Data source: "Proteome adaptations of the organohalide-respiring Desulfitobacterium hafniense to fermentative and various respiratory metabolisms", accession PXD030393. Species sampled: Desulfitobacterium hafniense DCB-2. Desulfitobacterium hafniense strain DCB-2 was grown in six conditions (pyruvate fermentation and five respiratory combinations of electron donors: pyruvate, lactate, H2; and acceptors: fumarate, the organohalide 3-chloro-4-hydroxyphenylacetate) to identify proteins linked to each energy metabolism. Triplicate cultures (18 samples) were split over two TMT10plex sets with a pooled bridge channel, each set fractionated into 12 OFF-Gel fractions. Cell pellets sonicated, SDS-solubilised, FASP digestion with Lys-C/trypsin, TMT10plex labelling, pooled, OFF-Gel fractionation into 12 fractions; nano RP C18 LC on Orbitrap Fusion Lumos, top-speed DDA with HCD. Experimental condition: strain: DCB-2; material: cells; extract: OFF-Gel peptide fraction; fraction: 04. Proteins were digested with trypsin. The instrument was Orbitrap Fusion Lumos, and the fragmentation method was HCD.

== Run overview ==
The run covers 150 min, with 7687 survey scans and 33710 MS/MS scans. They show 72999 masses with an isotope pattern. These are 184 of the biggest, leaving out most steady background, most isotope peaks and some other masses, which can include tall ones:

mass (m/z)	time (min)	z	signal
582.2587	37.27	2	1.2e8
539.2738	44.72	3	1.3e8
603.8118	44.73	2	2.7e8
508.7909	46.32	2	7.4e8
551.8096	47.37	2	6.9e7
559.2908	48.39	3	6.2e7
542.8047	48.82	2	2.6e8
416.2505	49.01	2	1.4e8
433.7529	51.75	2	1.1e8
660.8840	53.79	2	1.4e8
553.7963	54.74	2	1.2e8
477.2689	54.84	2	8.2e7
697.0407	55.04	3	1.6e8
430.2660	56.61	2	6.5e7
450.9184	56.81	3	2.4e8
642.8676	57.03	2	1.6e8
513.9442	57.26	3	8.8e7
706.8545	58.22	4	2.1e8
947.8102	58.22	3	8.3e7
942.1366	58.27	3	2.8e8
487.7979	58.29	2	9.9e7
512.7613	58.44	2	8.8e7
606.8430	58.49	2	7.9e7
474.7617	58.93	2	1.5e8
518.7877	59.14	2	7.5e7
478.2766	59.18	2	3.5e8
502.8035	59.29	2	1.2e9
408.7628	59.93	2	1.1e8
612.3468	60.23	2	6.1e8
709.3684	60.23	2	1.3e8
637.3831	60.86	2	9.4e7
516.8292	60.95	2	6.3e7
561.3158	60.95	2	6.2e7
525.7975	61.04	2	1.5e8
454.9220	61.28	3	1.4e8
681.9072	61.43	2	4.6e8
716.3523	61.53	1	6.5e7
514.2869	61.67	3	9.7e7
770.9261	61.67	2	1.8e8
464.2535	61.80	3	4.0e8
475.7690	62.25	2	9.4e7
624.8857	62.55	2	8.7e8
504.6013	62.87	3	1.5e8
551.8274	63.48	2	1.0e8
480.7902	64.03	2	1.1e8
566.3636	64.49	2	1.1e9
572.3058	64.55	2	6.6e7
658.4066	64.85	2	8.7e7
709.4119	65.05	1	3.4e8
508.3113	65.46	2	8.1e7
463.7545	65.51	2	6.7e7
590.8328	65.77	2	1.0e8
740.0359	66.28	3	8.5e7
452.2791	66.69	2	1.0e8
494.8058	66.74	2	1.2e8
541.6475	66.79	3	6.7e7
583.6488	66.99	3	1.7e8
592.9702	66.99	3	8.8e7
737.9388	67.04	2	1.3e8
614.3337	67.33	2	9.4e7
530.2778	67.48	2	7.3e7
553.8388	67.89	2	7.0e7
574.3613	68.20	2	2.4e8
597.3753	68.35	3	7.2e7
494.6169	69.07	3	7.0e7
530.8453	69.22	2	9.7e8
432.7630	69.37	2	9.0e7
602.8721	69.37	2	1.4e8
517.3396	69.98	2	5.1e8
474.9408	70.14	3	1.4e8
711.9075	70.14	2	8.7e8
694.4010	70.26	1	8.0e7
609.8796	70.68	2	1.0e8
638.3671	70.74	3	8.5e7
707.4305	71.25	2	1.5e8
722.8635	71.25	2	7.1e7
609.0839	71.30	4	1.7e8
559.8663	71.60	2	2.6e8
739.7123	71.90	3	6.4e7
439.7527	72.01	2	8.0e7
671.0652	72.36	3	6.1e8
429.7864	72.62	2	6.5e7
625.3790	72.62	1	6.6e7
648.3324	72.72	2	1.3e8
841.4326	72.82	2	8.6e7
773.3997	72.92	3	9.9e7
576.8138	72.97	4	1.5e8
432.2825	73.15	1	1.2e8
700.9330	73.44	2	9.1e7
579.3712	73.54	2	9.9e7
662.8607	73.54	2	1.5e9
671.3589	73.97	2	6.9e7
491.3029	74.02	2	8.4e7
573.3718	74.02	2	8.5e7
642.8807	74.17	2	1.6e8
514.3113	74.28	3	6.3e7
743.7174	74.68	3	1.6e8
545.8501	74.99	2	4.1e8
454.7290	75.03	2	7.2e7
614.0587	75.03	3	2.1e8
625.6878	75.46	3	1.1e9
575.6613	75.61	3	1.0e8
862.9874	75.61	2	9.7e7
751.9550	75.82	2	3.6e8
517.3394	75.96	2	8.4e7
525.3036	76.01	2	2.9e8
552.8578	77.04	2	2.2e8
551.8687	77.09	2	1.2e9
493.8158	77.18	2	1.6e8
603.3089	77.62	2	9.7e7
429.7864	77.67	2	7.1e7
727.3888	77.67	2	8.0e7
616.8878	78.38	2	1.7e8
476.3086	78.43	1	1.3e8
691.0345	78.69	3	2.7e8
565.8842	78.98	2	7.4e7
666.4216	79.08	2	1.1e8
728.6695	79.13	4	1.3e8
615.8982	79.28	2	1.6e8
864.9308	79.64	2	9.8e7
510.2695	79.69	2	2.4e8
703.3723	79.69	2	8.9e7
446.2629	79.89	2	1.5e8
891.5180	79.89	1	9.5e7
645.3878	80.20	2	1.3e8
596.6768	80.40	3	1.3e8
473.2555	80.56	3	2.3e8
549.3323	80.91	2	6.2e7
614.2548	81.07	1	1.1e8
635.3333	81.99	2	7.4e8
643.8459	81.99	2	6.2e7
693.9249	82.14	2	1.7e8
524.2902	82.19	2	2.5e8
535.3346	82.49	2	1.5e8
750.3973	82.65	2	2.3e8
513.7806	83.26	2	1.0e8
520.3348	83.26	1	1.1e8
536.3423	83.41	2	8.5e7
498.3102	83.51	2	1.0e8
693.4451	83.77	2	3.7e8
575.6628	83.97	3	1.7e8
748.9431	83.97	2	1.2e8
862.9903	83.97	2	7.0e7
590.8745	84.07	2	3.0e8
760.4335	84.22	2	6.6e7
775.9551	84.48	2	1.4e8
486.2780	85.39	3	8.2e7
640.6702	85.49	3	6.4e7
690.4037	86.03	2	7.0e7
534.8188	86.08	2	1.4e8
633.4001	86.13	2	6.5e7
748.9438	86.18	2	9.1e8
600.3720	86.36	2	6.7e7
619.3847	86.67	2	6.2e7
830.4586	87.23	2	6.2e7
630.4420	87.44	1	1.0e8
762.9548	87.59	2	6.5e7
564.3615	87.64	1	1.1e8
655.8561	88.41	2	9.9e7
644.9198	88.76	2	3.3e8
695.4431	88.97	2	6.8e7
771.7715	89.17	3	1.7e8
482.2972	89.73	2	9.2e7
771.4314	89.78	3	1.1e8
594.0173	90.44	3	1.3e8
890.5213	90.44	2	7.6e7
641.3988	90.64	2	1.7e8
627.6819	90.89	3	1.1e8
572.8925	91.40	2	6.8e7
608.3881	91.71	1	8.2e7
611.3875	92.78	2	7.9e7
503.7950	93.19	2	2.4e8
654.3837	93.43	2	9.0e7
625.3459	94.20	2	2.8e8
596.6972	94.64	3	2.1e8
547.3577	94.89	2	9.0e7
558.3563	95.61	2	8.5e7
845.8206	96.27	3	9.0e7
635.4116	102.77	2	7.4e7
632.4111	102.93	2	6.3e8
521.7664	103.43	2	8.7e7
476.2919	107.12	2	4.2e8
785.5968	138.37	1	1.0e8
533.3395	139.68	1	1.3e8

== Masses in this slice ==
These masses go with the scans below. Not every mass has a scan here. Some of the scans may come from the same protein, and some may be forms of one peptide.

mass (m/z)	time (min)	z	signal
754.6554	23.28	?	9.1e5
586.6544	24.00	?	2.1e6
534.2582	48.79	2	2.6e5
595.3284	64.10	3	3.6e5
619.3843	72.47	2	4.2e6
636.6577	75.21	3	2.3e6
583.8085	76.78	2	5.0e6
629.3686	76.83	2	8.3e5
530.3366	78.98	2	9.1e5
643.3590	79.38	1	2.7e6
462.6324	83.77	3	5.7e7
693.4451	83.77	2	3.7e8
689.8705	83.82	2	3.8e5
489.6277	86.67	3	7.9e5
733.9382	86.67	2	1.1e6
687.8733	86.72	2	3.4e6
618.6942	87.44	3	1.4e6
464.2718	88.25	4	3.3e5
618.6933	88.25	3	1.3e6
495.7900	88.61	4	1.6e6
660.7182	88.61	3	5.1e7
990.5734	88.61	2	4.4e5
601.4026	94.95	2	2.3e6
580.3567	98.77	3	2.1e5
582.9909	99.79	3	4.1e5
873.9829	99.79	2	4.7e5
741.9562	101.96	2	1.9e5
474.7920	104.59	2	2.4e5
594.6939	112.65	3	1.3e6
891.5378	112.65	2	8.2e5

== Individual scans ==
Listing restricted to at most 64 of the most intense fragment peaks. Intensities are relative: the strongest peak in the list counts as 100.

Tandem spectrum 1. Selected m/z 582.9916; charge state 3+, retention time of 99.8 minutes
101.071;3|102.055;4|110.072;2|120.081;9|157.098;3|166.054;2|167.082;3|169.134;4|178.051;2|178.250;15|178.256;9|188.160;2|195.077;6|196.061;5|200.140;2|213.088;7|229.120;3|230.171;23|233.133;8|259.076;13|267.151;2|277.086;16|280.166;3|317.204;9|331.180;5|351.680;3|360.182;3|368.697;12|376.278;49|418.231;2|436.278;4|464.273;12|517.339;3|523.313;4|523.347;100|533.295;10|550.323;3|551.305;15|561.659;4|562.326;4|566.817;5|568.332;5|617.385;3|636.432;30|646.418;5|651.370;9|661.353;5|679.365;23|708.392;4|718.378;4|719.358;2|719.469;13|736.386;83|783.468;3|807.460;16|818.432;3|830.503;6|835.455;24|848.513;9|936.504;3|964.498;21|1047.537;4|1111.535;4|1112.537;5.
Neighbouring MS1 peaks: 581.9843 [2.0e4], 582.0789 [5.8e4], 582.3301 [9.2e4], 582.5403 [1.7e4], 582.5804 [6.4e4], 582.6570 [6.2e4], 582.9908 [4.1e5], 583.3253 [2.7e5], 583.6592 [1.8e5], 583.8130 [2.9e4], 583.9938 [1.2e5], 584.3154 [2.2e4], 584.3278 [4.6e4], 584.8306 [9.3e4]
Assignments: {"y1 +K[TMT6plex]": 376.278, "y2 +F": 523.347, "y3 +I": 636.432, "y4 +M[Oxidation]": 783.468, "b1 +[TMT6plex]-S": 317.204, "b2 +F": 464.273, "b3 +S": 551.305, "b4 +Q": 679.365, "b5 +G": 736.386, "b6 +V": 835.455, "b7 +E": 964.498, "b8 +M[Oxidation]": 1111.535, "y4-CH4SO": 719.469, "y5-CH4SO": 848.513, "b3-H2O": 533.295, "b4-H2O": 661.353, "b5-H2O": 718.378, "b5-NH3": 719.358, "b6-NH3": 818.432, "b8-CH4SO": 1047.537, "a2": 436.278, "a3": 523.313, "a4": 651.370, "a5": 708.392, "a6": 807.460, "a7": 936.504, "prec-CH4SO^3+": 561.659, "int. GV": 157.098, "int. VE": 229.120, "int. EM[Oxidation]-H2O": 259.076, "int. EM[Oxidation]": 277.086, "immonium Q": 101.071, "immonium E": 102.055, "immonium F": 120.081, "whole tag": 230.171, "b8 isotope": 1112.537}
Rank 1: [TMT6plex]-SFSQGVEM[Oxidation]IFK[TMT6plex] [99%]

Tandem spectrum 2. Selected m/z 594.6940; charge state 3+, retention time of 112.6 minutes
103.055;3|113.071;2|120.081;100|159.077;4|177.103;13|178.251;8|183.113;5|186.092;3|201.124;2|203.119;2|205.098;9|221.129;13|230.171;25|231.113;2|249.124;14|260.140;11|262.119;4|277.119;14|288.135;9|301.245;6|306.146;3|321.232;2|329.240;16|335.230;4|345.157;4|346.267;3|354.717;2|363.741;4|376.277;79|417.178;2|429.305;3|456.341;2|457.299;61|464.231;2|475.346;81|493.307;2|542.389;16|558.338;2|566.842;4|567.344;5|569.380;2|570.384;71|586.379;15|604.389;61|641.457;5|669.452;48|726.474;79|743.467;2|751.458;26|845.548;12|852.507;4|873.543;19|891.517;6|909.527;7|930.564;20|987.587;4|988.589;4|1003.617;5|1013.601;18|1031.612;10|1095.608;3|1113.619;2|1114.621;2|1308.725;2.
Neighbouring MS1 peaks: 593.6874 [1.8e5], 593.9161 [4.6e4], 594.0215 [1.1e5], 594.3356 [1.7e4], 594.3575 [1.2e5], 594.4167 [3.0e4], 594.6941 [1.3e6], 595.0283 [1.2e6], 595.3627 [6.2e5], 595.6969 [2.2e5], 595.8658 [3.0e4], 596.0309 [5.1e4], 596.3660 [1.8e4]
Assignments: {"y1 +K[TMT6plex]": 376.277, "y2 +V": 475.346, "y3 +E": 604.389, "y4 +F": 751.458, "y5 +T": 852.507, "y6 +G": 909.527, "y8 +GF": 1113.619, "b1 +[TMT6plex]-V": 329.240, "b2 +Q": 457.299, "b3 +L": 570.384, "b4 +V": 669.452, "b5 +G": 726.474, "b6 +F": 873.543, "b7 +G": 930.564, "b8 +T": 1031.612, "y3-H2O": 586.379, "y6-H2O": 891.517, "y8-H2O": 1095.608, "b8-H2O": 1013.601, "a1": 301.245, "a2": 429.305, "a3": 542.389, "a4": 641.457, "a6": 845.548, "a8": 1003.617, "int. GT": 159.077, "int. GF-CO": 177.103, "int. GF": 205.098, "int. TF-CO": 221.129, "int. TF-H2O": 231.113, "int. TF": 249.124, "int. GFG": 262.119, "int. FE": 277.119, "int. FGT-H2O": 288.135, "int. FGT": 306.146, "immonium F": 120.081, "whole tag": 230.171, "y8 isotope": 1114.621}
Rank 1: [TMT6plex]-VQLVGFGTFEVK[TMT6plex] [99%]

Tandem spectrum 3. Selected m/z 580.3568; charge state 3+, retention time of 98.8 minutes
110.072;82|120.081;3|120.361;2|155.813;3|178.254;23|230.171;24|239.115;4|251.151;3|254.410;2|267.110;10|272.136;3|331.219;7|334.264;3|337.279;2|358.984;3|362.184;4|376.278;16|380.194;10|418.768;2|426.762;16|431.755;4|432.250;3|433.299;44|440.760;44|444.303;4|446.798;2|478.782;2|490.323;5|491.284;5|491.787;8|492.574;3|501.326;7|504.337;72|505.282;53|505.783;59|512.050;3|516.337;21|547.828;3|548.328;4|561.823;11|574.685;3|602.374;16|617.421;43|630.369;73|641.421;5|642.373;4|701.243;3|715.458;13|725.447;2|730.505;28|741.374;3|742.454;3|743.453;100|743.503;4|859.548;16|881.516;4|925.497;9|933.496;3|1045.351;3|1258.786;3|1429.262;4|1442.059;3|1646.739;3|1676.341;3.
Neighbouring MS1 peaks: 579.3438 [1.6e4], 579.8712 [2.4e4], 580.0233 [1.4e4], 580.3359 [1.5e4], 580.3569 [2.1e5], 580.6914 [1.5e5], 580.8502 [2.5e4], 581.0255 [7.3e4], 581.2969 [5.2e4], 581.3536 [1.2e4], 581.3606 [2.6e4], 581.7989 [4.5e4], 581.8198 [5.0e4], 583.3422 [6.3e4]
Assignments: {"y1 +K[TMT6plex]": 376.278, "y2 +G": 433.299, "y3 +A": 504.337, "y4 +L": 617.421, "y5 +L": 730.505, "y6 +E": 859.548, "b1 +[TMT6plex]-T": 331.219, "b2 +I": 444.303, "b3 +G": 501.326, "b4 +E": 630.369, "b5 +L": 743.453, "b6^2+ +H": 440.760, "b7^2+ +E": 505.282, "b8^2+ +L": 561.823, "b5-H2O": 725.447, "b6-H2O^2+": 431.755, "a4": 602.374, "a5": 715.458, "prec-NH3^3+": 574.685, "int. HE-CO": 239.115, "int. LH": 251.151, "int. HE": 267.110, "int. ELH-H2O": 362.184, "int. ELH": 380.194, "immonium H": 110.072, "whole tag": 230.171, "b7^2+ isotope": 505.783}
Rank 1: [TMT6plex]-TIGELHELLAGK[TMT6plex] [99%]

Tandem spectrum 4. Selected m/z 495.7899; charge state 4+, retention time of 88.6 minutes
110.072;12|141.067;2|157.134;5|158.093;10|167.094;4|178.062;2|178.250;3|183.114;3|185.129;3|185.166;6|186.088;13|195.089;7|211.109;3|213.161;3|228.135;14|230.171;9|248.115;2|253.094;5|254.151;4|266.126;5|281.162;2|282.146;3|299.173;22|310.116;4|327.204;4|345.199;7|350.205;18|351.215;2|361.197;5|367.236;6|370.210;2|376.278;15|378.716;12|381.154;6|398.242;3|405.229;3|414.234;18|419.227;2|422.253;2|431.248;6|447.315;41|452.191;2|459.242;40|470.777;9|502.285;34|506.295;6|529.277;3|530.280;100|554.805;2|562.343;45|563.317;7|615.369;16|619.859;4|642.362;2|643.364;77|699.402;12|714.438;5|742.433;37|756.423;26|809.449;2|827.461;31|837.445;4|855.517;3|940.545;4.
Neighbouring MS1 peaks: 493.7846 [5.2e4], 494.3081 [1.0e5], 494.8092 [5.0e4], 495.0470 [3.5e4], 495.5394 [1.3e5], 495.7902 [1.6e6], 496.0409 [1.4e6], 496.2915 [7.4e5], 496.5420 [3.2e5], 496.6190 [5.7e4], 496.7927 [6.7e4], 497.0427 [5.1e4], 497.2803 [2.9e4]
Assignments: {"y1 +K[TMT6plex]": 376.278, "y2 +A": 447.315, "y3 +D": 562.343, "y4 +H": 699.402, "y4^2+": 350.205, "y5 +G": 756.423, "y5^2+": 378.716, "y6 +A": 827.461, "y6^2+": 414.234, "y7 +I": 940.545, "y7^2+": 470.777, "y8^2+ +A": 506.295, "y9^2+ +N": 563.317, "y10^2+ +L": 619.859, "b1 +[TMT6plex]-D": 345.199, "b2 +N": 459.242, "b3 +A": 530.280, "b4 +L": 643.364, "b5 +V": 742.433, "b6 +L": 855.517, "y6-H2O": 809.449, "y6-H2O^2+": 405.229, "y9-NH3^2+": 554.805, "a2": 431.248, "a3": 502.285, "a4": 615.369, "a5": 714.438, "int. AL-CO": 157.134, "int. NA-CO": 158.093, "int. GH-CO": 167.094, "int. AL": 185.129, "int. LV-CO": 185.166, "int. NA": 186.088, "int. GH": 195.089, "int. LV": 213.161, "int. LN": 228.135, "int. HD": 253.094, "int. AGH": 266.126, "int. NAL": 299.173, "int. GHD": 310.116, "int. VLN": 327.204, "int. NAIA": 370.210, "int. AGHD": 381.154, "int. NALV": 398.242, "immonium H": 110.072, "whole tag": 230.171}
Rank 1: [TMT6plex]-DNALVLNAIAGHDAK[TMT6plex] [99%]

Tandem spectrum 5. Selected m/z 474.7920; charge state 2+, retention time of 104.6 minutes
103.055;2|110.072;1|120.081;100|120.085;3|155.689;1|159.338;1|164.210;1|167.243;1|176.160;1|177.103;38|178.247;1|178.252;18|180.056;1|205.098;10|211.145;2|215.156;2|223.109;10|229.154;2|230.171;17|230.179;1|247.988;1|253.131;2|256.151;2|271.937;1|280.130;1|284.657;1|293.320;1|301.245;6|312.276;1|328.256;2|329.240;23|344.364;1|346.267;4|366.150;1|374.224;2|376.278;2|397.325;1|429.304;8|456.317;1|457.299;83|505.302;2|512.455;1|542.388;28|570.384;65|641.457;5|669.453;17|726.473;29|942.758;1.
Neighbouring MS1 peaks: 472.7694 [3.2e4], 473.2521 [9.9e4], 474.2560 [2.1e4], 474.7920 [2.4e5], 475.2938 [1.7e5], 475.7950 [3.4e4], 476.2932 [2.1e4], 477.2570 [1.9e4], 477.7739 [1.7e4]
Against scan 2, this peptide measures about 833.49 Da lighter. The peaks in common include scan 2's b1, b2, b3, b4 and b5. Moved by the same mass: scan 2's y8 to 280.130 (y3 here).
Assignments: {"y2 +FG": 223.109, "y3 +G": 280.130, "b1 +[TMT6plex]-V": 329.240, "b2 +Q": 457.299, "b3 +L": 570.384, "b4 +V": 669.453, "b5 +G": 726.473, "y2-H2O": 205.098, "a1": 301.245, "a2": 429.304, "a3": 542.388, "a4": 641.457, "immonium F": 120.081, "whole tag": 230.171}
Rank 1: [TMT6plex]-VQLVGFG [90%]

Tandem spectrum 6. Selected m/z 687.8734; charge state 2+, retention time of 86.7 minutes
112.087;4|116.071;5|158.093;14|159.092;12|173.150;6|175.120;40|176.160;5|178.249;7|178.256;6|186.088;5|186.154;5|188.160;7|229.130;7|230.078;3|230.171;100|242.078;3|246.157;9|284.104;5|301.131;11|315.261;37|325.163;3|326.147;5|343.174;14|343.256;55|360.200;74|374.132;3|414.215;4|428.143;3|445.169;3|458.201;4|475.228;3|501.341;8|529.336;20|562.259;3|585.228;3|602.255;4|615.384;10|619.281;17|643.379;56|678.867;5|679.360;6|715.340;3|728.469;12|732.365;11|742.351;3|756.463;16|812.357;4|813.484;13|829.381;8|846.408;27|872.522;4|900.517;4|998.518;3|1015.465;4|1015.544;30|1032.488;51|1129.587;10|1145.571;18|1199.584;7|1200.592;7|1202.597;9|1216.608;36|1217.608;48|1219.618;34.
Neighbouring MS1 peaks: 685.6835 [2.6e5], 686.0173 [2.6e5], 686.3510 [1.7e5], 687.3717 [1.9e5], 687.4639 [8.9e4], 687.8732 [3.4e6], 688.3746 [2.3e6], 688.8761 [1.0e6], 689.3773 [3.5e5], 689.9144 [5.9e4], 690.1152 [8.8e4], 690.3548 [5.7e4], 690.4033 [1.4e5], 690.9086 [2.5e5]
Assignments: {"y1 +R": 175.120, "y2 +A": 246.157, "y3 +N": 360.200, "y4 +D": 475.228, "y5 +S": 562.259, "y6 +G": 619.281, "y7 +I": 732.365, "y8 +N": 846.408, "y9 +W": 1032.488, "b1 +[TMT6plex]-L": 343.256, "b2 +W": 529.336, "b3 +N": 643.379, "b4 +I": 756.463, "b5 +G": 813.484, "b6 +S": 900.517, "b7 +D": 1015.544, "b8 +N": 1129.587, "y1-NH3": 158.093, "y2-NH3": 229.130, "y3-NH3": 343.174, "y4-NH3": 458.201, "y6-NH3": 602.255, "y7-NH3": 715.340, "y8-NH3": 829.381, "y9-NH3": 1015.465, "b7-NH3": 998.518, "a1": 315.261, "a2": 501.341, "a3": 615.384, "a4": 728.469, "a6": 872.522, "prec-H2O^2+": 678.867, "prec-NH3^2+": 679.360, "int. NA": 186.088, "int. DN": 230.078, "int. WN": 301.131, "int. GSDN": 374.132, "int. WNI": 414.215, "immonium R-NH3": 112.087, "immonium W": 159.092, "whole tag": 230.171}
Rank 1: [TMT6plex]-LWNIGSDNAR [99%]

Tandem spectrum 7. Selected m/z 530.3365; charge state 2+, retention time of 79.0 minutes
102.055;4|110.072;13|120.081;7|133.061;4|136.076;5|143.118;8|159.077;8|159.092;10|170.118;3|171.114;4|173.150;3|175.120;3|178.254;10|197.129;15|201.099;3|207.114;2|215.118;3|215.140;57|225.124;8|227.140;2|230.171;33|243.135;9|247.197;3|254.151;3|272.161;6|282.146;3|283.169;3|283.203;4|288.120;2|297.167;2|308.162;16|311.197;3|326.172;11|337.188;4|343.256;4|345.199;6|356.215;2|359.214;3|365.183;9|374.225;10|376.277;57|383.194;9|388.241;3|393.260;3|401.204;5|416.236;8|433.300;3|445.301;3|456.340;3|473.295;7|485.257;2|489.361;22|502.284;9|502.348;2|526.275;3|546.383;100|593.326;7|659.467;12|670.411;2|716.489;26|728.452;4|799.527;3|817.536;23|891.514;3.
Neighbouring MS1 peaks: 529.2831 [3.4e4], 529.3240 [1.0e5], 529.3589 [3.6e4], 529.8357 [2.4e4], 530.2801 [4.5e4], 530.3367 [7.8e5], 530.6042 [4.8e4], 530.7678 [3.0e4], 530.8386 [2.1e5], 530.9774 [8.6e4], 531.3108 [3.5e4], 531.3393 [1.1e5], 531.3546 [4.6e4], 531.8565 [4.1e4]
Assignments: {"y1 +K[TMT6plex]": 376.277, "y2 +L": 489.361, "y3 +G": 546.383, "y4 +L": 659.467, "y5 +G": 716.489, "y6 +T": 817.536, "b2 +EI": 243.135, "b4 +TG": 401.204, "y6-H2O": 799.527, "b2-H2O": 225.124, "b3-H2O": 326.172, "b4-H2O": 383.194, "a1": 102.055, "a2": 215.140, "int. GL-CO": 143.118, "int. TG": 159.077, "int. GL": 171.114, "int. ITG-H2O": 254.151, "int. ITG": 272.161, "whole tag": 230.171}
Rank 1: EITGLGLK[TMT6plex] [99%]

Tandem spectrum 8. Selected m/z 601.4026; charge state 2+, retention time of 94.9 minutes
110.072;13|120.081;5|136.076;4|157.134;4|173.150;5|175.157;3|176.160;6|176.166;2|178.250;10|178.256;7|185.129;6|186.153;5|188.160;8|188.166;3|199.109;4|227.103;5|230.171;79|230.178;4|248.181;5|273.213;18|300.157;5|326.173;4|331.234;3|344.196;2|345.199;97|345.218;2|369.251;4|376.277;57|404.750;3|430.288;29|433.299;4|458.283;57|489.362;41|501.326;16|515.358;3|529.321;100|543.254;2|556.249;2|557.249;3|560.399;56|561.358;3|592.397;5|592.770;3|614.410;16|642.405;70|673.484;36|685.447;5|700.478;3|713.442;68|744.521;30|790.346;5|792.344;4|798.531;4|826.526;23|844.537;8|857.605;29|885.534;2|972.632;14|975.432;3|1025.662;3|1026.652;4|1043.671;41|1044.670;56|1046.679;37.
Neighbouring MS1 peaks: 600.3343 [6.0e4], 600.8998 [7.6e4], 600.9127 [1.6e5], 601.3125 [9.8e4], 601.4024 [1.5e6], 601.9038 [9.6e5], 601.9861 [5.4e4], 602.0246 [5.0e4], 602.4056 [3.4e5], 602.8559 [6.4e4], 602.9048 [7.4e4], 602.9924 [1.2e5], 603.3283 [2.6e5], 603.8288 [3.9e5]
Assignments: {"y1 +K[TMT6plex]": 376.277, "y2 +L": 489.362, "y3 +A": 560.399, "y4 +L": 673.484, "y5 +A": 744.521, "y6 +L": 857.605, "b1 +[TMT6plex]-D": 345.199, "b2 +L": 458.283, "b3 +A": 529.321, "b4 +L": 642.405, "b5 +A": 713.442, "b6 +L": 826.526, "a2": 430.288, "a3": 501.326, "a4": 614.410, "a5": 685.447, "a6": 798.531, "prec-H2O^2+": 592.397, "int. LA-CO": 157.134, "int. LA": 185.129, "int. LALA": 369.251, "whole tag": 230.171}
Rank 1: [TMT6plex]-DLALALK[TMT6plex] [99%]

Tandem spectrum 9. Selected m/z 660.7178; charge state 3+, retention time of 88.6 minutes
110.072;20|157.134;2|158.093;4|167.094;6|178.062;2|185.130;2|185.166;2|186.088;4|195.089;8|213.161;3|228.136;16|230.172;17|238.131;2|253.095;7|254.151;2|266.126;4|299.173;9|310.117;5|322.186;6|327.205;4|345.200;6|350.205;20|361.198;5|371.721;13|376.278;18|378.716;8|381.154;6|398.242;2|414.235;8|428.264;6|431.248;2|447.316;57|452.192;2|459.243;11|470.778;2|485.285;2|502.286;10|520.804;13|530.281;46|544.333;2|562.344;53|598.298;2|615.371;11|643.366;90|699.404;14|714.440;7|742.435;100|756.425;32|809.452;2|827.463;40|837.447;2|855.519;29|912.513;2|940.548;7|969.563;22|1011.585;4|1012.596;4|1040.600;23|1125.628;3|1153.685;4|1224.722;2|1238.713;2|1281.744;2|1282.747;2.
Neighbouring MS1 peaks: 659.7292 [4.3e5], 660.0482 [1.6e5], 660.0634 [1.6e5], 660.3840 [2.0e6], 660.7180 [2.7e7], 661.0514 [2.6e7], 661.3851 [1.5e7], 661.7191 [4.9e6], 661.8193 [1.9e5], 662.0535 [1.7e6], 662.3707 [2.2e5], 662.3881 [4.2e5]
Same neutral mass as scan 4, in a different charge state and at about the same time. Recurring here: that scan's y4, y4^2+, y5, y5^2+, y6, y6^2+, y7 and y7^2+.
Assignments: {"y1 +K[TMT6plex]": 376.278, "y2 +A": 447.316, "y3 +D": 562.344, "y4 +H": 699.404, "y4^2+": 350.205, "y5 +G": 756.425, "y5^2+": 378.716, "y6 +A": 827.463, "y6^2+": 414.235, "y7 +I": 940.548, "y7^2+": 470.778, "y8 +A": 1011.585, "y9 +N": 1125.628, "y10 +L": 1238.713, "b1 +[TMT6plex]-D": 345.200, "b2 +N": 459.243, "b3 +A": 530.281, "b4 +L": 643.366, "b5 +V": 742.435, "b6 +L": 855.519, "b7 +N": 969.563, "b8 +A": 1040.600, "b9 +I": 1153.685, "b10 +A": 1224.722, "b11 +G": 1281.744, "y3-H2O": 544.333, "y6-H2O": 809.452, "a2": 431.248, "a3": 502.286, "a4": 615.371, "a5": 714.440, "int. AL-CO": 157.134, "int. NA-CO": 158.093, "int. GH-CO": 167.094, "int. AL": 185.130, "int. LV-CO": 185.166, "int. NA": 186.088, "int. GH": 195.089, "int. LV": 213.161, "int. LN": 228.136, "int. HD": 253.095, "int. AGH": 266.126, "int. NAL": 299.173, "int. GHD": 310.117, "int. VLN": 327.205, "int. AGHD": 381.154, "int. NALV": 398.242, "immonium H": 110.072, "whole tag": 230.172, "y8 isotope": 1012.596, "b11 isotope": 1282.747}
Rank 1: [TMT6plex]-DNALVLNAIAGHDAK[TMT6plex] [99%]

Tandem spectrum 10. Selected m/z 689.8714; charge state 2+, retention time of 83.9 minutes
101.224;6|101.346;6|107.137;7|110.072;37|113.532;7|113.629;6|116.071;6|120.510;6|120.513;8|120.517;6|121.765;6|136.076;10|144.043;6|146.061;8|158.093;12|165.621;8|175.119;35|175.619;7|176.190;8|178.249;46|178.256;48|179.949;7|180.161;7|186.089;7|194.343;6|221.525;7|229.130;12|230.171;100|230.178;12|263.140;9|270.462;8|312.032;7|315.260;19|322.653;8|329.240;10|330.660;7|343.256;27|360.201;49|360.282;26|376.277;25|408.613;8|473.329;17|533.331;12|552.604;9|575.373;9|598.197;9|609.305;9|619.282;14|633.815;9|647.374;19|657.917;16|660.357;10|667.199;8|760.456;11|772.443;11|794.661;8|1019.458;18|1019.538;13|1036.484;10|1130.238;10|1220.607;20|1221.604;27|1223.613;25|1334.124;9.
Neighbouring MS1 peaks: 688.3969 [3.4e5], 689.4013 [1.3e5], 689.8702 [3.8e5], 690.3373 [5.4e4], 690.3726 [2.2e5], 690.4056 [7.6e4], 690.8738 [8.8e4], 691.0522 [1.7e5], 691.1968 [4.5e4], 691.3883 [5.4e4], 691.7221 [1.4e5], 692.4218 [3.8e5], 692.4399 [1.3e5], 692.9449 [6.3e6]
Against scan 6, this peptide measures about 4.00 Da heavier. The peaks in common include that scan's b1, y1, y3 and y6. Moved by the same mass: scan 6's b2 to 533.331, b3 to 647.374, b4 to 760.456, b7 to 1019.538, y9 to 1036.484.
Assignments: {"y1 +R": 175.119, "y3 +NA": 360.201, "y6 +GSD": 619.282, "y9 +W[Trp->Kynurenin]NI": 1036.484, "b1 +[TMT6plex]-L": 343.256, "b2 +W[Trp->Kynurenin]": 533.331, "b3 +N": 647.374, "b4 +I": 760.456, "b7 +GSD": 1019.538, "y1-NH3": 158.093, "y2-NH3": 229.130, "y9-NH3": 1019.458, "a1": 315.260, "whole tag": 230.171}
Rank 1: [TMT6plex]-LW[Trp->Kynurenin]NIGSDNAR [90%]

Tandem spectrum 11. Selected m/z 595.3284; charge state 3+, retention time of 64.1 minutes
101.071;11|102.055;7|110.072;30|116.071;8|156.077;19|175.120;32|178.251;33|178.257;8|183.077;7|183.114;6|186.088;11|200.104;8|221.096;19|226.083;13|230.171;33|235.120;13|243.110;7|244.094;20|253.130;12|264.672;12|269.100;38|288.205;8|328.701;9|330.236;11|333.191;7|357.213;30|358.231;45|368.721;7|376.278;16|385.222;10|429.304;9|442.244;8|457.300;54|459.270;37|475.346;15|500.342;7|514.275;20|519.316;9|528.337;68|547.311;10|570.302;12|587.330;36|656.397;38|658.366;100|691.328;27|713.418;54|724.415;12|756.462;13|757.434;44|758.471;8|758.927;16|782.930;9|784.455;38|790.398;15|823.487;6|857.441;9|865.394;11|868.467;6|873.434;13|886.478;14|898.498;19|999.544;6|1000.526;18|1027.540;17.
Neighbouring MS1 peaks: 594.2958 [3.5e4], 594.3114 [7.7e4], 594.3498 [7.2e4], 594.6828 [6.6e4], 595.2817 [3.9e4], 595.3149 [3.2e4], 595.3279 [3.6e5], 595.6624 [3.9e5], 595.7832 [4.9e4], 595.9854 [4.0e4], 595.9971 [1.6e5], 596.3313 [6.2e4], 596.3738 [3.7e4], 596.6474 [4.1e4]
Assignments: {"y1 +R": 175.120, "y2 +L": 288.205, "y4 +GN": 459.270, "y5 +Q": 587.330, "y6 +A": 658.366, "y7 +V": 757.434, "y8 +E": 886.478, "y9 +N": 1000.526, "b1 +[TMT6plex]-Q": 358.231, "b2 +V": 457.300, "b3 +A": 528.337, "b4 +Q": 656.397, "b5 +G": 713.418, "b6 +A": 784.455, "b7 +N": 898.498, "b8 +E": 1027.540, "y3-NH3": 385.222, "y4-NH3": 442.244, "y5-NH3": 570.302, "y8-H2O": 868.467, "a1": 330.236, "a2": 429.304, "a3": 500.342, "a6": 756.462, "a8": 999.544, "int. QG": 186.088, "int. AQ": 200.104, "int. NE-H2O": 226.083, "int. GAN": 243.110, "int. NE": 244.094, "immonium Q": 101.071, "immonium E": 102.055, "whole tag": 230.171}
Rank 1: [TMT6plex]-QVAQGANEVAQGNLR [99%]

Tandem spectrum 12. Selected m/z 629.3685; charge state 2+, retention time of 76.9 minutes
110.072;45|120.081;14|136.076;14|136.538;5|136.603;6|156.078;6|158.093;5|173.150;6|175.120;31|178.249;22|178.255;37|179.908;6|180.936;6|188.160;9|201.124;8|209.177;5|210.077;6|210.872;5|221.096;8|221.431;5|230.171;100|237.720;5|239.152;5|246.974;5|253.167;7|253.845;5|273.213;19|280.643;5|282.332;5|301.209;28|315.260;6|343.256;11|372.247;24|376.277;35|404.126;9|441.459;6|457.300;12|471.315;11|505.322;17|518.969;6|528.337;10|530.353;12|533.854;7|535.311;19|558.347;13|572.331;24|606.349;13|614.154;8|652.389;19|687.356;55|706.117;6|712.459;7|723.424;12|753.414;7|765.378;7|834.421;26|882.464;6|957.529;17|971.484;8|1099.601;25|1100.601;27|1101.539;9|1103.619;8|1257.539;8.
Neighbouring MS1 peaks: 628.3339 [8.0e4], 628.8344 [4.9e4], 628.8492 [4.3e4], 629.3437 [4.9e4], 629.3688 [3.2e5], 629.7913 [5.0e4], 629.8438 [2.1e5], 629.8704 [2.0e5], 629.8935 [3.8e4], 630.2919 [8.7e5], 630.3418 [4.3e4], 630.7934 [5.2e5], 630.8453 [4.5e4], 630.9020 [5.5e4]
Assignments: {"y1 +K[TMT6plex]": 376.277, "y2 +E": 505.322, "y3 +F": 652.389, "y4 +A": 723.424, "y6 +AY": 957.529, "b1 +[TMT6plex]-A": 301.209, "b2 +A": 372.247, "b3 +Y": 535.311, "b4 +A": 606.349, "b5 +F": 753.414, "b6 +E": 882.464, "a1": 273.213, "immonium F": 120.081, "immonium Y": 136.076, "whole tag": 230.171}
Rank 1: [TMT6plex]-AAYAFEK[TMT6plex] [99%]

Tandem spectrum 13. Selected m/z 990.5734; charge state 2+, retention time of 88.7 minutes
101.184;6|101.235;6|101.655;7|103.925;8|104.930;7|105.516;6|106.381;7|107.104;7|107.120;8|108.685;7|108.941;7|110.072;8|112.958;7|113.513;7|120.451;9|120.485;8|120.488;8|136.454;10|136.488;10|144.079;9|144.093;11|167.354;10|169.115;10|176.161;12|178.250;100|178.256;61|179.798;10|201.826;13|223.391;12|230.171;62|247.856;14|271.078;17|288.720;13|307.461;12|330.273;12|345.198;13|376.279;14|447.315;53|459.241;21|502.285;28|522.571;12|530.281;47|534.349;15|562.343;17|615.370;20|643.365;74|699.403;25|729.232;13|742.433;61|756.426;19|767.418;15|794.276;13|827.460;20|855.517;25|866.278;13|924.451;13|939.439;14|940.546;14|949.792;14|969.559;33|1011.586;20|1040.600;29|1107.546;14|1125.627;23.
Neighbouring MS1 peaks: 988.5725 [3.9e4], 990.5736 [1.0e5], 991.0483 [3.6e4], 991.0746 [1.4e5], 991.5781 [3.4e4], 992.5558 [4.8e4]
The same neutral mass as scan 9, at another charge and at about the same time. Recurring here: scan 9's y2, y3, y4, y5, y6, y7, y8 and y9.
Assignments: {"y1 +K[TMT6plex]": 376.279, "y2 +A": 447.315, "y3 +D": 562.343, "y4 +H": 699.403, "y5 +G": 756.426, "y6 +A": 827.460, "y7 +I": 940.546, "y8 +A": 1011.586, "y9 +N": 1125.627, "b1 +[TMT6plex]-D": 345.198, "b2 +N": 459.241, "b3 +A": 530.281, "b4 +L": 643.365, "b5 +V": 742.433, "b6 +L": 855.517, "b7 +N": 969.559, "b8 +A": 1040.600, "b13^2+": 767.418, "a3": 502.285, "a4": 615.370, "immonium H": 110.072, "whole tag": 230.171}
Rank 1: [TMT6plex]-DNALVLNAIAGHDAK[TMT6plex] [99%]

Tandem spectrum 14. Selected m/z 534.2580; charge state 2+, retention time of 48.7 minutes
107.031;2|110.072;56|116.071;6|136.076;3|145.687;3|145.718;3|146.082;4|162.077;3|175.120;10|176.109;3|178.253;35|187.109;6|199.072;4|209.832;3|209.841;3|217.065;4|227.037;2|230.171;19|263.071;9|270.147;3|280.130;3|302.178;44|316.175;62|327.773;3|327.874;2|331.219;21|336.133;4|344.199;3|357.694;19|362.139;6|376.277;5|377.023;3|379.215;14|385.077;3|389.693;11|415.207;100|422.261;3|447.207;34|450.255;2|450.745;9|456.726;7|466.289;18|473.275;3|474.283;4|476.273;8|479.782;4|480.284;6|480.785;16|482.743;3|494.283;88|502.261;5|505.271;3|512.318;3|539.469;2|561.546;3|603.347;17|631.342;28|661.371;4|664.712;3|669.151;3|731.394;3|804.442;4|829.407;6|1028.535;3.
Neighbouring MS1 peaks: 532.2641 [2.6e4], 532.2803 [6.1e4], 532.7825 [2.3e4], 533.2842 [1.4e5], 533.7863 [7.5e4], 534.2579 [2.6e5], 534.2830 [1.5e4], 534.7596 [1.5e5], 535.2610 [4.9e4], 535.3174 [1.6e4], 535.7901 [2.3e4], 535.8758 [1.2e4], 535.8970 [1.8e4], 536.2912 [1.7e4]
Assignments: -
Rank 1: unidentified

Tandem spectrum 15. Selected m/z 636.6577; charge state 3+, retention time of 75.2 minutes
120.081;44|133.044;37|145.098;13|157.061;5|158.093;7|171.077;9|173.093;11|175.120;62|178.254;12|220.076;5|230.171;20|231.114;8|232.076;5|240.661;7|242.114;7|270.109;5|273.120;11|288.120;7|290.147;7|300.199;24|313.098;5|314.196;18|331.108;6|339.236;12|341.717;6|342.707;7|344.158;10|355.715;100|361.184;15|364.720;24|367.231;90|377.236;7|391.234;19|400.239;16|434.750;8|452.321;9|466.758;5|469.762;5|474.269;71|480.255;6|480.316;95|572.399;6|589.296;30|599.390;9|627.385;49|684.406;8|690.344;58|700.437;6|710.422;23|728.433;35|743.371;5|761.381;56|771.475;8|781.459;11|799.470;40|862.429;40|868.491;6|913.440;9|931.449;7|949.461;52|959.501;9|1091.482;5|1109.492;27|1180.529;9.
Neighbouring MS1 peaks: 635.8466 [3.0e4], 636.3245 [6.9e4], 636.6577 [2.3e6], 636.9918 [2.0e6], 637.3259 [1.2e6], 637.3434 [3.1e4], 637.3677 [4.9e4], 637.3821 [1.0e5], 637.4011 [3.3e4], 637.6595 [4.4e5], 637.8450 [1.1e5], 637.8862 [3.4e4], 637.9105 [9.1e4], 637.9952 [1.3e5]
Assignments: {"y1 +R": 175.120, "y2 +D": 290.147, "y3 +A": 361.184, "y4 +L": 474.269, "y5 +D": 589.296, "y6 +T": 690.344, "y7 +A": 761.381, "y8 +T": 862.429, "y9 +S": 949.461, "y10 +C[Carbamidomethyl]": 1109.492, "y11 +A": 1180.529, "b1 +[TMT6plex]-H": 367.231, "b2 +L": 480.316, "b2^2+": 240.661, "b3 +F": 627.385, "b3^2+": 314.196, "b4 +T": 728.433, "b4^2+": 364.720, "b5 +A": 799.470, "b5^2+": 400.239, "b6 +C[Carbamidomethyl]": 959.501, "b6^2+": 480.255, "y1-NH3": 158.093, "y2-NH3": 273.120, "y3-NH3": 344.158, "y7-H2O": 743.371, "y9-H2O": 931.449, "y10-H2O": 1091.482, "b4-H2O": 710.422, "b4-H2O^2+": 355.715, "b5-H2O": 781.459, "b5-H2O^2+": 391.234, "a1": 339.236, "a2": 452.321, "a3": 599.390, "a4": 700.437, "a5": 771.475, "int. TA-CO": 145.098, "int. TA": 173.093, "int. AC[Carbamidomethyl]": 232.076, "int. ATD-H2O": 270.109, "int. ATD": 288.120, "immonium F": 120.081, "immonium C(cam)": 133.044, "whole tag": 230.171}
Rank 1: [TMT6plex]-HLFTAC[Carbamidomethyl]STATDLADR [99%]

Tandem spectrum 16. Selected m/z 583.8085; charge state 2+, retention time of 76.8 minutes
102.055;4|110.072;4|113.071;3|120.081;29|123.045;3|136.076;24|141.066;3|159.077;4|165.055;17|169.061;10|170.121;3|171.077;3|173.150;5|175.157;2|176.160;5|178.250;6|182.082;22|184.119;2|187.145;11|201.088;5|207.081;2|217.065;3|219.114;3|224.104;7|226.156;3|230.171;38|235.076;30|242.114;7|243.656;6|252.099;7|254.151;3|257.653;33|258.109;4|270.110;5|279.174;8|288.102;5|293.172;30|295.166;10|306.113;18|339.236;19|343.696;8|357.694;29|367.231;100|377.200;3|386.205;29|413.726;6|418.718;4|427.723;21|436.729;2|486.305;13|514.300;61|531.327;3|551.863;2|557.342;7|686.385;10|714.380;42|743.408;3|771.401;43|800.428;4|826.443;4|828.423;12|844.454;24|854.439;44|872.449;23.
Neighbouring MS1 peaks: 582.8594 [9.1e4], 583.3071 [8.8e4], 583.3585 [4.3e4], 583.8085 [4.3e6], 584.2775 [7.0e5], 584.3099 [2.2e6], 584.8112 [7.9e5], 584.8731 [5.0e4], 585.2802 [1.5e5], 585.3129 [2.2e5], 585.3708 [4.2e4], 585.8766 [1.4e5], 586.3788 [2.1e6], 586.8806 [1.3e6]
Assignments: {"y1 +Y": 182.082, "y2 +L": 295.166, "b1 +[TMT6plex]-H": 367.231, "b2 +F": 514.300, "b4 +AE": 714.380, "b4^2+": 357.694, "b5 +G": 771.401, "b5^2+": 386.205, "b6 +T": 872.449, "b6^2+": 436.729, "b5-H2O^2+": 377.200, "b6-H2O": 854.439, "b6-H2O^2+": 427.723, "a1": 339.236, "a2": 486.305, "a3": 557.342, "a4": 686.385, "a5": 743.408, "a6": 844.454, "int. GT-H2O": 141.066, "int. GT": 159.077, "int. AE": 201.088, "int. FA": 219.114, "int. AEG": 258.109, "immonium E": 102.055, "immonium H": 110.072, "immonium F": 120.081, "immonium Y": 136.076, "whole tag": 230.171}
Rank 1: [TMT6plex]-HFAEGTLY [98%]

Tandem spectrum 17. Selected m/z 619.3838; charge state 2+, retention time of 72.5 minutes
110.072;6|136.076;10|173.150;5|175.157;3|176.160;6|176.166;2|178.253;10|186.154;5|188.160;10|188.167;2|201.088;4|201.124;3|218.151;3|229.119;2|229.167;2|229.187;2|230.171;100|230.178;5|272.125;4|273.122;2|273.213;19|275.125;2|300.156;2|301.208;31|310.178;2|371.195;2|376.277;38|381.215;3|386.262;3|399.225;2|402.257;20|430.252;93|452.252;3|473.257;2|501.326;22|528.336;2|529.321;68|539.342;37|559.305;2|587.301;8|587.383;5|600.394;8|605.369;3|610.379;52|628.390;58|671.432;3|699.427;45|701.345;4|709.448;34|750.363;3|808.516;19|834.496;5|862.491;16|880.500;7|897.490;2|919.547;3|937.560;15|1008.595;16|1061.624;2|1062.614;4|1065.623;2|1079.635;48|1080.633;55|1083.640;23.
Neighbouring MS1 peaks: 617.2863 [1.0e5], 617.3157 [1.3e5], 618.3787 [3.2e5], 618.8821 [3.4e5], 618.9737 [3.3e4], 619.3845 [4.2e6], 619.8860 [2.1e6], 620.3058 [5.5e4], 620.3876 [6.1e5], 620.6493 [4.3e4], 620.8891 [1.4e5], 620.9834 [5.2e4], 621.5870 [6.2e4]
Assignments: {"y1 +K[TMT6plex]": 376.277, "y2 +Y": 539.342, "y3 +A": 610.379, "y4 +V": 709.448, "y5 +V": 808.516, "y6 +E": 937.560, "b1 +[TMT6plex]-A": 301.208, "b2 +E": 430.252, "b3 +V": 529.321, "b4 +V": 628.390, "b5 +A": 699.427, "b6 +Y": 862.491, "y6-H2O": 919.547, "a1": 273.213, "a2": 402.257, "a3": 501.326, "a4": 600.394, "a5": 671.432, "a6": 834.496, "int. EV-CO": 201.124, "int. EV": 229.119, "int. EVVA": 399.225, "immonium Y": 136.076, "whole tag": 230.171}
Rank 1: [TMT6plex]-AEVVAYK[TMT6plex] [99%]

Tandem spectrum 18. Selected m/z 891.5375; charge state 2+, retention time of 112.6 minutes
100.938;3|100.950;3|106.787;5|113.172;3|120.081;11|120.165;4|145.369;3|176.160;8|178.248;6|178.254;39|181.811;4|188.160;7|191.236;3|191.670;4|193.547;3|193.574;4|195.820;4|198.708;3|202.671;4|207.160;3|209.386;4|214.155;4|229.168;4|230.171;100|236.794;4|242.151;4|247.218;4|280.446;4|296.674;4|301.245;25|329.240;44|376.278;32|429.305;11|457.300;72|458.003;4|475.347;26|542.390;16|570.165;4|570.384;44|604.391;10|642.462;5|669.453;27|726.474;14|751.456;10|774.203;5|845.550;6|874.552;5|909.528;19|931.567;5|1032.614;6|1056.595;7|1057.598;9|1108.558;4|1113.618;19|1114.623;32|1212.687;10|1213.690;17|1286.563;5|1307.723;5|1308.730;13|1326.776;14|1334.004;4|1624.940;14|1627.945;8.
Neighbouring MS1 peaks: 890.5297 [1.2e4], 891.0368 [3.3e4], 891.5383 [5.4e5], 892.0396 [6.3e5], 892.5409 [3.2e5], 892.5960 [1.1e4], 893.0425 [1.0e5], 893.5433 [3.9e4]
Same neutral mass as scan 2, in a different charge state and at about the same time. Recurring here: that scan's b4, b5, y1, y2, y3, y4, y6 and y8.
Assignments: {"y1 +K[TMT6plex]": 376.278, "y2 +V": 475.347, "y3 +E": 604.391, "y4 +F": 751.456, "y6 +GT": 909.528, "y7 +F": 1056.595, "y8 +G": 1113.618, "y9 +V": 1212.687, "b1 +[TMT6plex]-V": 329.240, "b2 +Q": 457.300, "b3 +L": 570.384, "b4 +V": 669.453, "b5 +G": 726.474, "b10": 1307.723, "a1": 301.245, "a2": 429.305, "a3": 542.390, "int. QL-CO": 214.155, "int. QL": 242.151, "immonium F": 120.081, "whole tag": 230.171, "y7 isotope": 1057.598}
Rank 1: [TMT6plex]-VQLVGFGTFEVK[TMT6plex] [99%]

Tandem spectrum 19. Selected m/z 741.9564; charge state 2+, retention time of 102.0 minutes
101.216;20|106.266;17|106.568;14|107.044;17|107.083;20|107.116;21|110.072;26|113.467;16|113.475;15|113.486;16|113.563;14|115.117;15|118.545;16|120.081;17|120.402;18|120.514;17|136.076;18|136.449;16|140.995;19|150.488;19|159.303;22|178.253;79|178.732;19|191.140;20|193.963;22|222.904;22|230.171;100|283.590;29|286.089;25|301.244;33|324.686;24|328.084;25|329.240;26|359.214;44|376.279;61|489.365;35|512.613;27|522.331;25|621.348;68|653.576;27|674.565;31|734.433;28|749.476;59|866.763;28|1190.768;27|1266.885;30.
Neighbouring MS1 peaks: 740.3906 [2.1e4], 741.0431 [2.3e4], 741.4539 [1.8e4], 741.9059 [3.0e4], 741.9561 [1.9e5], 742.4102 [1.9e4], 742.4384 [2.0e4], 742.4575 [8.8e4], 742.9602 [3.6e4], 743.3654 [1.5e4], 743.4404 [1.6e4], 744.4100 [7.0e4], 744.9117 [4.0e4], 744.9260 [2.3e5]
Assignments: {"y1 +K[TMT6plex]": 376.279, "y2 +L": 489.365, "y4 +PY": 749.476, "b1 +[TMT6plex]-V": 329.240, "b3 +YE": 621.348, "b4 +L": 734.433, "a1": 301.244, "immonium Y": 136.076, "whole tag": 230.171}
Rank 1: [TMT6plex]-VYELPYLK[TMT6plex] [95%]

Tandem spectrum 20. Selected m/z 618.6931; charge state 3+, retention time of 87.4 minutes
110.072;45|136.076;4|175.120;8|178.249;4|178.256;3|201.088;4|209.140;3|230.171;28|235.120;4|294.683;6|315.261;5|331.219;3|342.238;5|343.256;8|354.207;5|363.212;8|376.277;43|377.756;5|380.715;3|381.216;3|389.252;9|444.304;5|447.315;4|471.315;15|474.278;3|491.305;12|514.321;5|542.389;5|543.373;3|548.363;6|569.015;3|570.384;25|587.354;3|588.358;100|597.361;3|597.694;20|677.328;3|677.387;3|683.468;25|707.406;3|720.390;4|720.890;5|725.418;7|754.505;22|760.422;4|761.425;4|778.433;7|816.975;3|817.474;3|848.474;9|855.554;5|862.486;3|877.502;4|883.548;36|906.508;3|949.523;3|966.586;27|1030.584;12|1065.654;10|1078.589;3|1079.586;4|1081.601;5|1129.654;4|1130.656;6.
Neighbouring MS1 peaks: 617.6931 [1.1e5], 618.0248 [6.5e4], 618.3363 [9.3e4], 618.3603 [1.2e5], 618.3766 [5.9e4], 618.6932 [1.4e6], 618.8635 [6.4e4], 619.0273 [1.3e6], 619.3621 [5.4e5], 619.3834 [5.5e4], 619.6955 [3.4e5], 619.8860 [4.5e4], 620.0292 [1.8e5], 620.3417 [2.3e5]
Assignments: {"y1 +K[TMT6plex]": 376.277, "y2 +D": 491.305, "y3 +P": 588.358, "y3^2+": 294.683, "y4 +H": 725.418, "y4^2+": 363.212, "b1 +[TMT6plex]-L": 343.256, "b2 +Q": 471.315, "b3 +V": 570.384, "b4 +L": 683.468, "b5 +A": 754.505, "b6 +E": 883.548, "b7 +M[Oxidation]": 1030.584, "b8 +V": 1129.654, "y2-NH3": 474.278, "y4-H2O": 707.406, "y4-H2O^2+": 354.207, "b7-CH4SO": 966.586, "b8-CH4SO": 1065.654, "a1": 315.261, "a3": 542.389, "a6": 855.554, "prec-CH4SO^3+": 597.361, "int. AE": 201.088, "int. HP": 235.120, "immonium H": 110.072, "whole tag": 230.171}
Rank 1: [TMT6plex]-LQVLAEM[Oxidation]VHPDK[TMT6plex] [99%]

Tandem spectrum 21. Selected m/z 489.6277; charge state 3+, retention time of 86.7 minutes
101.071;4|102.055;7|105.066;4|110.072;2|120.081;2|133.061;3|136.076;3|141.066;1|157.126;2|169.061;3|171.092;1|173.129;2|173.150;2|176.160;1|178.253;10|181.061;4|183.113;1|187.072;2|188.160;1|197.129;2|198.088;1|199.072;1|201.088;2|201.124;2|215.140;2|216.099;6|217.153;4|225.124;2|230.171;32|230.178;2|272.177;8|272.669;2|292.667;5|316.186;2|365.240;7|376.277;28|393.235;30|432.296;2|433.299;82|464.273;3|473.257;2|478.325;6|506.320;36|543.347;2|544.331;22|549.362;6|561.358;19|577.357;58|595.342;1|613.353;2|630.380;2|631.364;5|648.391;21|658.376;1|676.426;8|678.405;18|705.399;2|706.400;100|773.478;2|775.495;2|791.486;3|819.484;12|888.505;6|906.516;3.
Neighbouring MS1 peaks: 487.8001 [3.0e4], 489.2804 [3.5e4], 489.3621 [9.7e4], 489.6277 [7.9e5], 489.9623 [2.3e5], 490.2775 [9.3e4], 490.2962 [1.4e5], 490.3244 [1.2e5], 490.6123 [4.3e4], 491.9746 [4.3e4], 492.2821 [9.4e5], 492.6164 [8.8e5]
Assignments: {"y1 +K[TMT6plex]": 376.277, "y2 +G": 433.299, "y2^2+": 217.153, "y3 +Q": 561.358, "y4 +S": 648.391, "b1 +[TMT6plex]-Y": 393.235, "b2 +L": 506.320, "b3 +A": 577.357, "b4 +E": 706.400, "b5 +L": 819.484, "b6 +S": 906.516, "y3-H2O": 543.347, "y3-NH3": 544.331, "y3-NH3^2+": 272.669, "y4-H2O": 630.380, "y4-NH3": 631.364, "y4-NH3^2+": 316.186, "b6-H2O": 888.505, "a1": 365.240, "a2": 478.325, "a3": 549.362, "a4": 678.405, "a5": 791.486, "int. LS-CO": 173.129, "int. LS-H2O": 183.113, "int. SQ-H2O": 198.088, "int. AE": 201.088, "int. LS": 201.124, "int. SQ": 216.099, "immonium Q": 101.071, "immonium E": 102.055, "immonium Y": 136.076, "whole tag": 230.171}
Rank 1: [TMT6plex]-YLAELSQGK[TMT6plex] [99%]

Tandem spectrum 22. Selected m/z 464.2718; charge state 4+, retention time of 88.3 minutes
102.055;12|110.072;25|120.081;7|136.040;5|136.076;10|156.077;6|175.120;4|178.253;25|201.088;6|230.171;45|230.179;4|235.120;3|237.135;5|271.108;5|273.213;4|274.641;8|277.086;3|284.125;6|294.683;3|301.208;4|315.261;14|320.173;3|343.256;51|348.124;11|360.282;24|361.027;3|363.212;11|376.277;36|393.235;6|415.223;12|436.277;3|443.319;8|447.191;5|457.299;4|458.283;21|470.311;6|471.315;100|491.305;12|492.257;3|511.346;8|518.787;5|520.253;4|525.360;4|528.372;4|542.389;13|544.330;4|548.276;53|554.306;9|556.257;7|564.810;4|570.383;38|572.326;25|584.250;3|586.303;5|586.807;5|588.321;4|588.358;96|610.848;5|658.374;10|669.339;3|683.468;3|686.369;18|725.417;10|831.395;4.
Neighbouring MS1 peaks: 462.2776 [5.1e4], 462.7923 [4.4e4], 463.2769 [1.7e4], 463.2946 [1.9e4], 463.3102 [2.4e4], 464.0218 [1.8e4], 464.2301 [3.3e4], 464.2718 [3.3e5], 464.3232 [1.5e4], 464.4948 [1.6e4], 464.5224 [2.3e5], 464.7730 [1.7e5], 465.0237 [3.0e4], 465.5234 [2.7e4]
Same neutral mass as scan 20, in a different charge state. The peaks in common include that scan's b3, b4, y1, y2, y3, y3^2+, y4 and y4^2+.
Assignments: {"y1 +K[TMT6plex]": 376.277, "y2 +D": 491.305, "y3 +P": 588.358, "y3^2+": 294.683, "y4 +H": 725.417, "y4^2+": 363.212, "y8^2+": 586.303, "b1 +[TMT6plex]-L": 343.256, "b2 +Q": 471.315, "b3 +V": 570.383, "b4 +L": 683.468, "y8-CH4SO^2+": 554.306, "a1": 315.261, "a2": 443.319, "a3": 542.389, "int. AE": 201.088, "int. HP": 235.120, "int. VH": 237.135, "int. EM[Oxidation]": 277.086, "int. AEM[Oxidation]": 348.124, "int. AEM[Oxidation]V": 447.191, "immonium E": 102.055, "immonium H": 110.072, "whole tag": 230.171, "y8^2+ isotope": 586.807}
Rank 1: [TMT6plex]-LQVLAEM[Oxidation]VHPDK[TMT6plex] [99%]

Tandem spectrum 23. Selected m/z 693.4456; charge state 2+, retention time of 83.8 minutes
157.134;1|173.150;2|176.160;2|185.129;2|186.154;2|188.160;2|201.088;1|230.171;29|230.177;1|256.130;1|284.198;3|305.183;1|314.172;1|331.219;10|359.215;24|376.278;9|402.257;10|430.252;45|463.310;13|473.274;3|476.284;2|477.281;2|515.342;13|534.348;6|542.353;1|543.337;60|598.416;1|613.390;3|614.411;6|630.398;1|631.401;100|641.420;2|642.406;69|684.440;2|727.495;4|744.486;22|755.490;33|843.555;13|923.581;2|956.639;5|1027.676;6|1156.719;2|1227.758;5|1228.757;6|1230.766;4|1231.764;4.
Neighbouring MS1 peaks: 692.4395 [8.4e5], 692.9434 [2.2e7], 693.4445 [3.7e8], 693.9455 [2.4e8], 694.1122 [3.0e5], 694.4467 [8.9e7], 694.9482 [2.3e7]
Assignments: {"y1 +K[TMT6plex]": 376.278, "y2 +S": 463.310, "y3 +A": 534.348, "y4 +P": 631.401, "y5 +I": 744.486, "y6 +V": 843.555, "y7 +I": 956.639, "y8 +A": 1027.676, "b1 +[TMT6plex]-E": 359.215, "b2 +A": 430.252, "b3 +I": 543.337, "b4 +V": 642.406, "b5 +I": 755.490, "b7 +PA": 923.581, "y4-H2O": 613.390, "a1": 331.219, "a2": 402.257, "a3": 515.342, "a4": 614.411, "a5": 727.495, "prec-H2O^2+": 684.440, "int. AI-CO": 157.134, "int. AI": 185.129, "int. PAS": 256.130, "int. AIV": 284.198, "whole tag": 230.171}
Rank 1: [TMT6plex]-EAIVIPASK[TMT6plex] [99%]

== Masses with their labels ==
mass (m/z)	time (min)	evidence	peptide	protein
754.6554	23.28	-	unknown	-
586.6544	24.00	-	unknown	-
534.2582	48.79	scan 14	unknown	-
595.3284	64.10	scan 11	[TMT6plex]-QVAQGANEVAQGNLR	Methyl-accepting chemotaxis sensory transducer with Cache sensor (B8FY43)
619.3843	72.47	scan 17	[TMT6plex]-AEVVAYK[TMT6plex]	ychF
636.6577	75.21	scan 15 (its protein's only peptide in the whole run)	[TMT6plex]-HLFTAC[Carbamidomethyl]STATDLADR	Transcriptional regulator, MarR family (B8FVK9) (rests on one peptide)
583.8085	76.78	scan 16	[TMT6plex]-HFAEGTLY	gatA
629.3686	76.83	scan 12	[TMT6plex]-AAYAFEK[TMT6plex]	gatA
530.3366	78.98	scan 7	EITGLGLK[TMT6plex]	rplL
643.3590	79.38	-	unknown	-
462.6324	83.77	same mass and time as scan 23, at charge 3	[TMT6plex]-EAIVIPASK[TMT6plex]	Histone family protein DNA-binding protein (B8FZC1)
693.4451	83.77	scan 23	[TMT6plex]-EAIVIPASK[TMT6plex]	Histone family protein DNA-binding protein (B8FZC1)
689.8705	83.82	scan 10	[TMT6plex]-LW[Trp->Kynurenin]NIGSDNAR	FAD:protein FMN transferase (B8FP31)
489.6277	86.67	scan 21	[TMT6plex]-YLAELSQGK[TMT6plex]	FAD:protein FMN transferase (B8FP31)
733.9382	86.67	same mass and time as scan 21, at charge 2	[TMT6plex]-YLAELSQGK[TMT6plex]	FAD:protein FMN transferase (B8FP31)
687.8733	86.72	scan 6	[TMT6plex]-LWNIGSDNAR	FAD:protein FMN transferase (B8FP31)
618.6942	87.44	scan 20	[TMT6plex]-LQVLAEM[Oxidation]VHPDK[TMT6plex]	ychF
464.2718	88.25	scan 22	[TMT6plex]-LQVLAEM[Oxidation]VHPDK[TMT6plex]	ychF
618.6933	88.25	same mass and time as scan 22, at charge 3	[TMT6plex]-LQVLAEM[Oxidation]VHPDK[TMT6plex]	ychF
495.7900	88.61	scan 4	[TMT6plex]-DNALVLNAIAGHDAK[TMT6plex]	gatA
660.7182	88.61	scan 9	[TMT6plex]-DNALVLNAIAGHDAK[TMT6plex]	gatA
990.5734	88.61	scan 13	[TMT6plex]-DNALVLNAIAGHDAK[TMT6plex]	gatA
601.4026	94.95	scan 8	[TMT6plex]-DLALALK[TMT6plex]	Flagellar motor switch protein FliG (B8FTR5)
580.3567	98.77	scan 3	[TMT6plex]-TIGELHELLAGK[TMT6plex]	gatA
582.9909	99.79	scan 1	[TMT6plex]-SFSQGVEM[Oxidation]IFK[TMT6plex]	grpE
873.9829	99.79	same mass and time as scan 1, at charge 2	[TMT6plex]-SFSQGVEM[Oxidation]IFK[TMT6plex]	grpE
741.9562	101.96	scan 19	[TMT6plex]-VYELPYLK[TMT6plex]	Nicotinate phosphoribosyltransferase (B8FWX4)
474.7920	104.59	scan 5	[TMT6plex]-VQLVGFG	Histone family protein DNA-binding protein (B8FZC1)
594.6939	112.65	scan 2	[TMT6plex]-VQLVGFGTFEVK[TMT6plex]	Histone family protein DNA-binding protein (B8FZC1)
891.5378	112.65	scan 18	[TMT6plex]-VQLVGFGTFEVK[TMT6plex]	Histone family protein DNA-binding protein (B8FZC1)

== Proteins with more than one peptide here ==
- Scans 2, 5, 18 and 23: 3 peptides of Histone family protein DNA-binding protein (Dhaf_0135, B8FZC1). These scans cover residues 42-53 and 67-75 of its 91 residues.
- Scans 3, 4, 9, 12, 13 and 16: 4 peptides of Glutamyl-tRNA(Gln) amidotransferase subunit A (gatA, B8FP46). These scans cover residues 7-18, 222-236, 459-466 and 468-474 of its 491 residues.
- Scans 6, 10 and 21: 2 peptides of FAD:protein FMN transferase (Dhaf_1504, B8FP31). These scans cover residues 119-127 and 138-147 of its 366 residues.
- Scans 17, 20 and 22: 2 peptides of Ribosome-binding ATPase YchF (ychF, B8G0J5). These scans cover residues 51-62 and 322-328 of its 366 residues.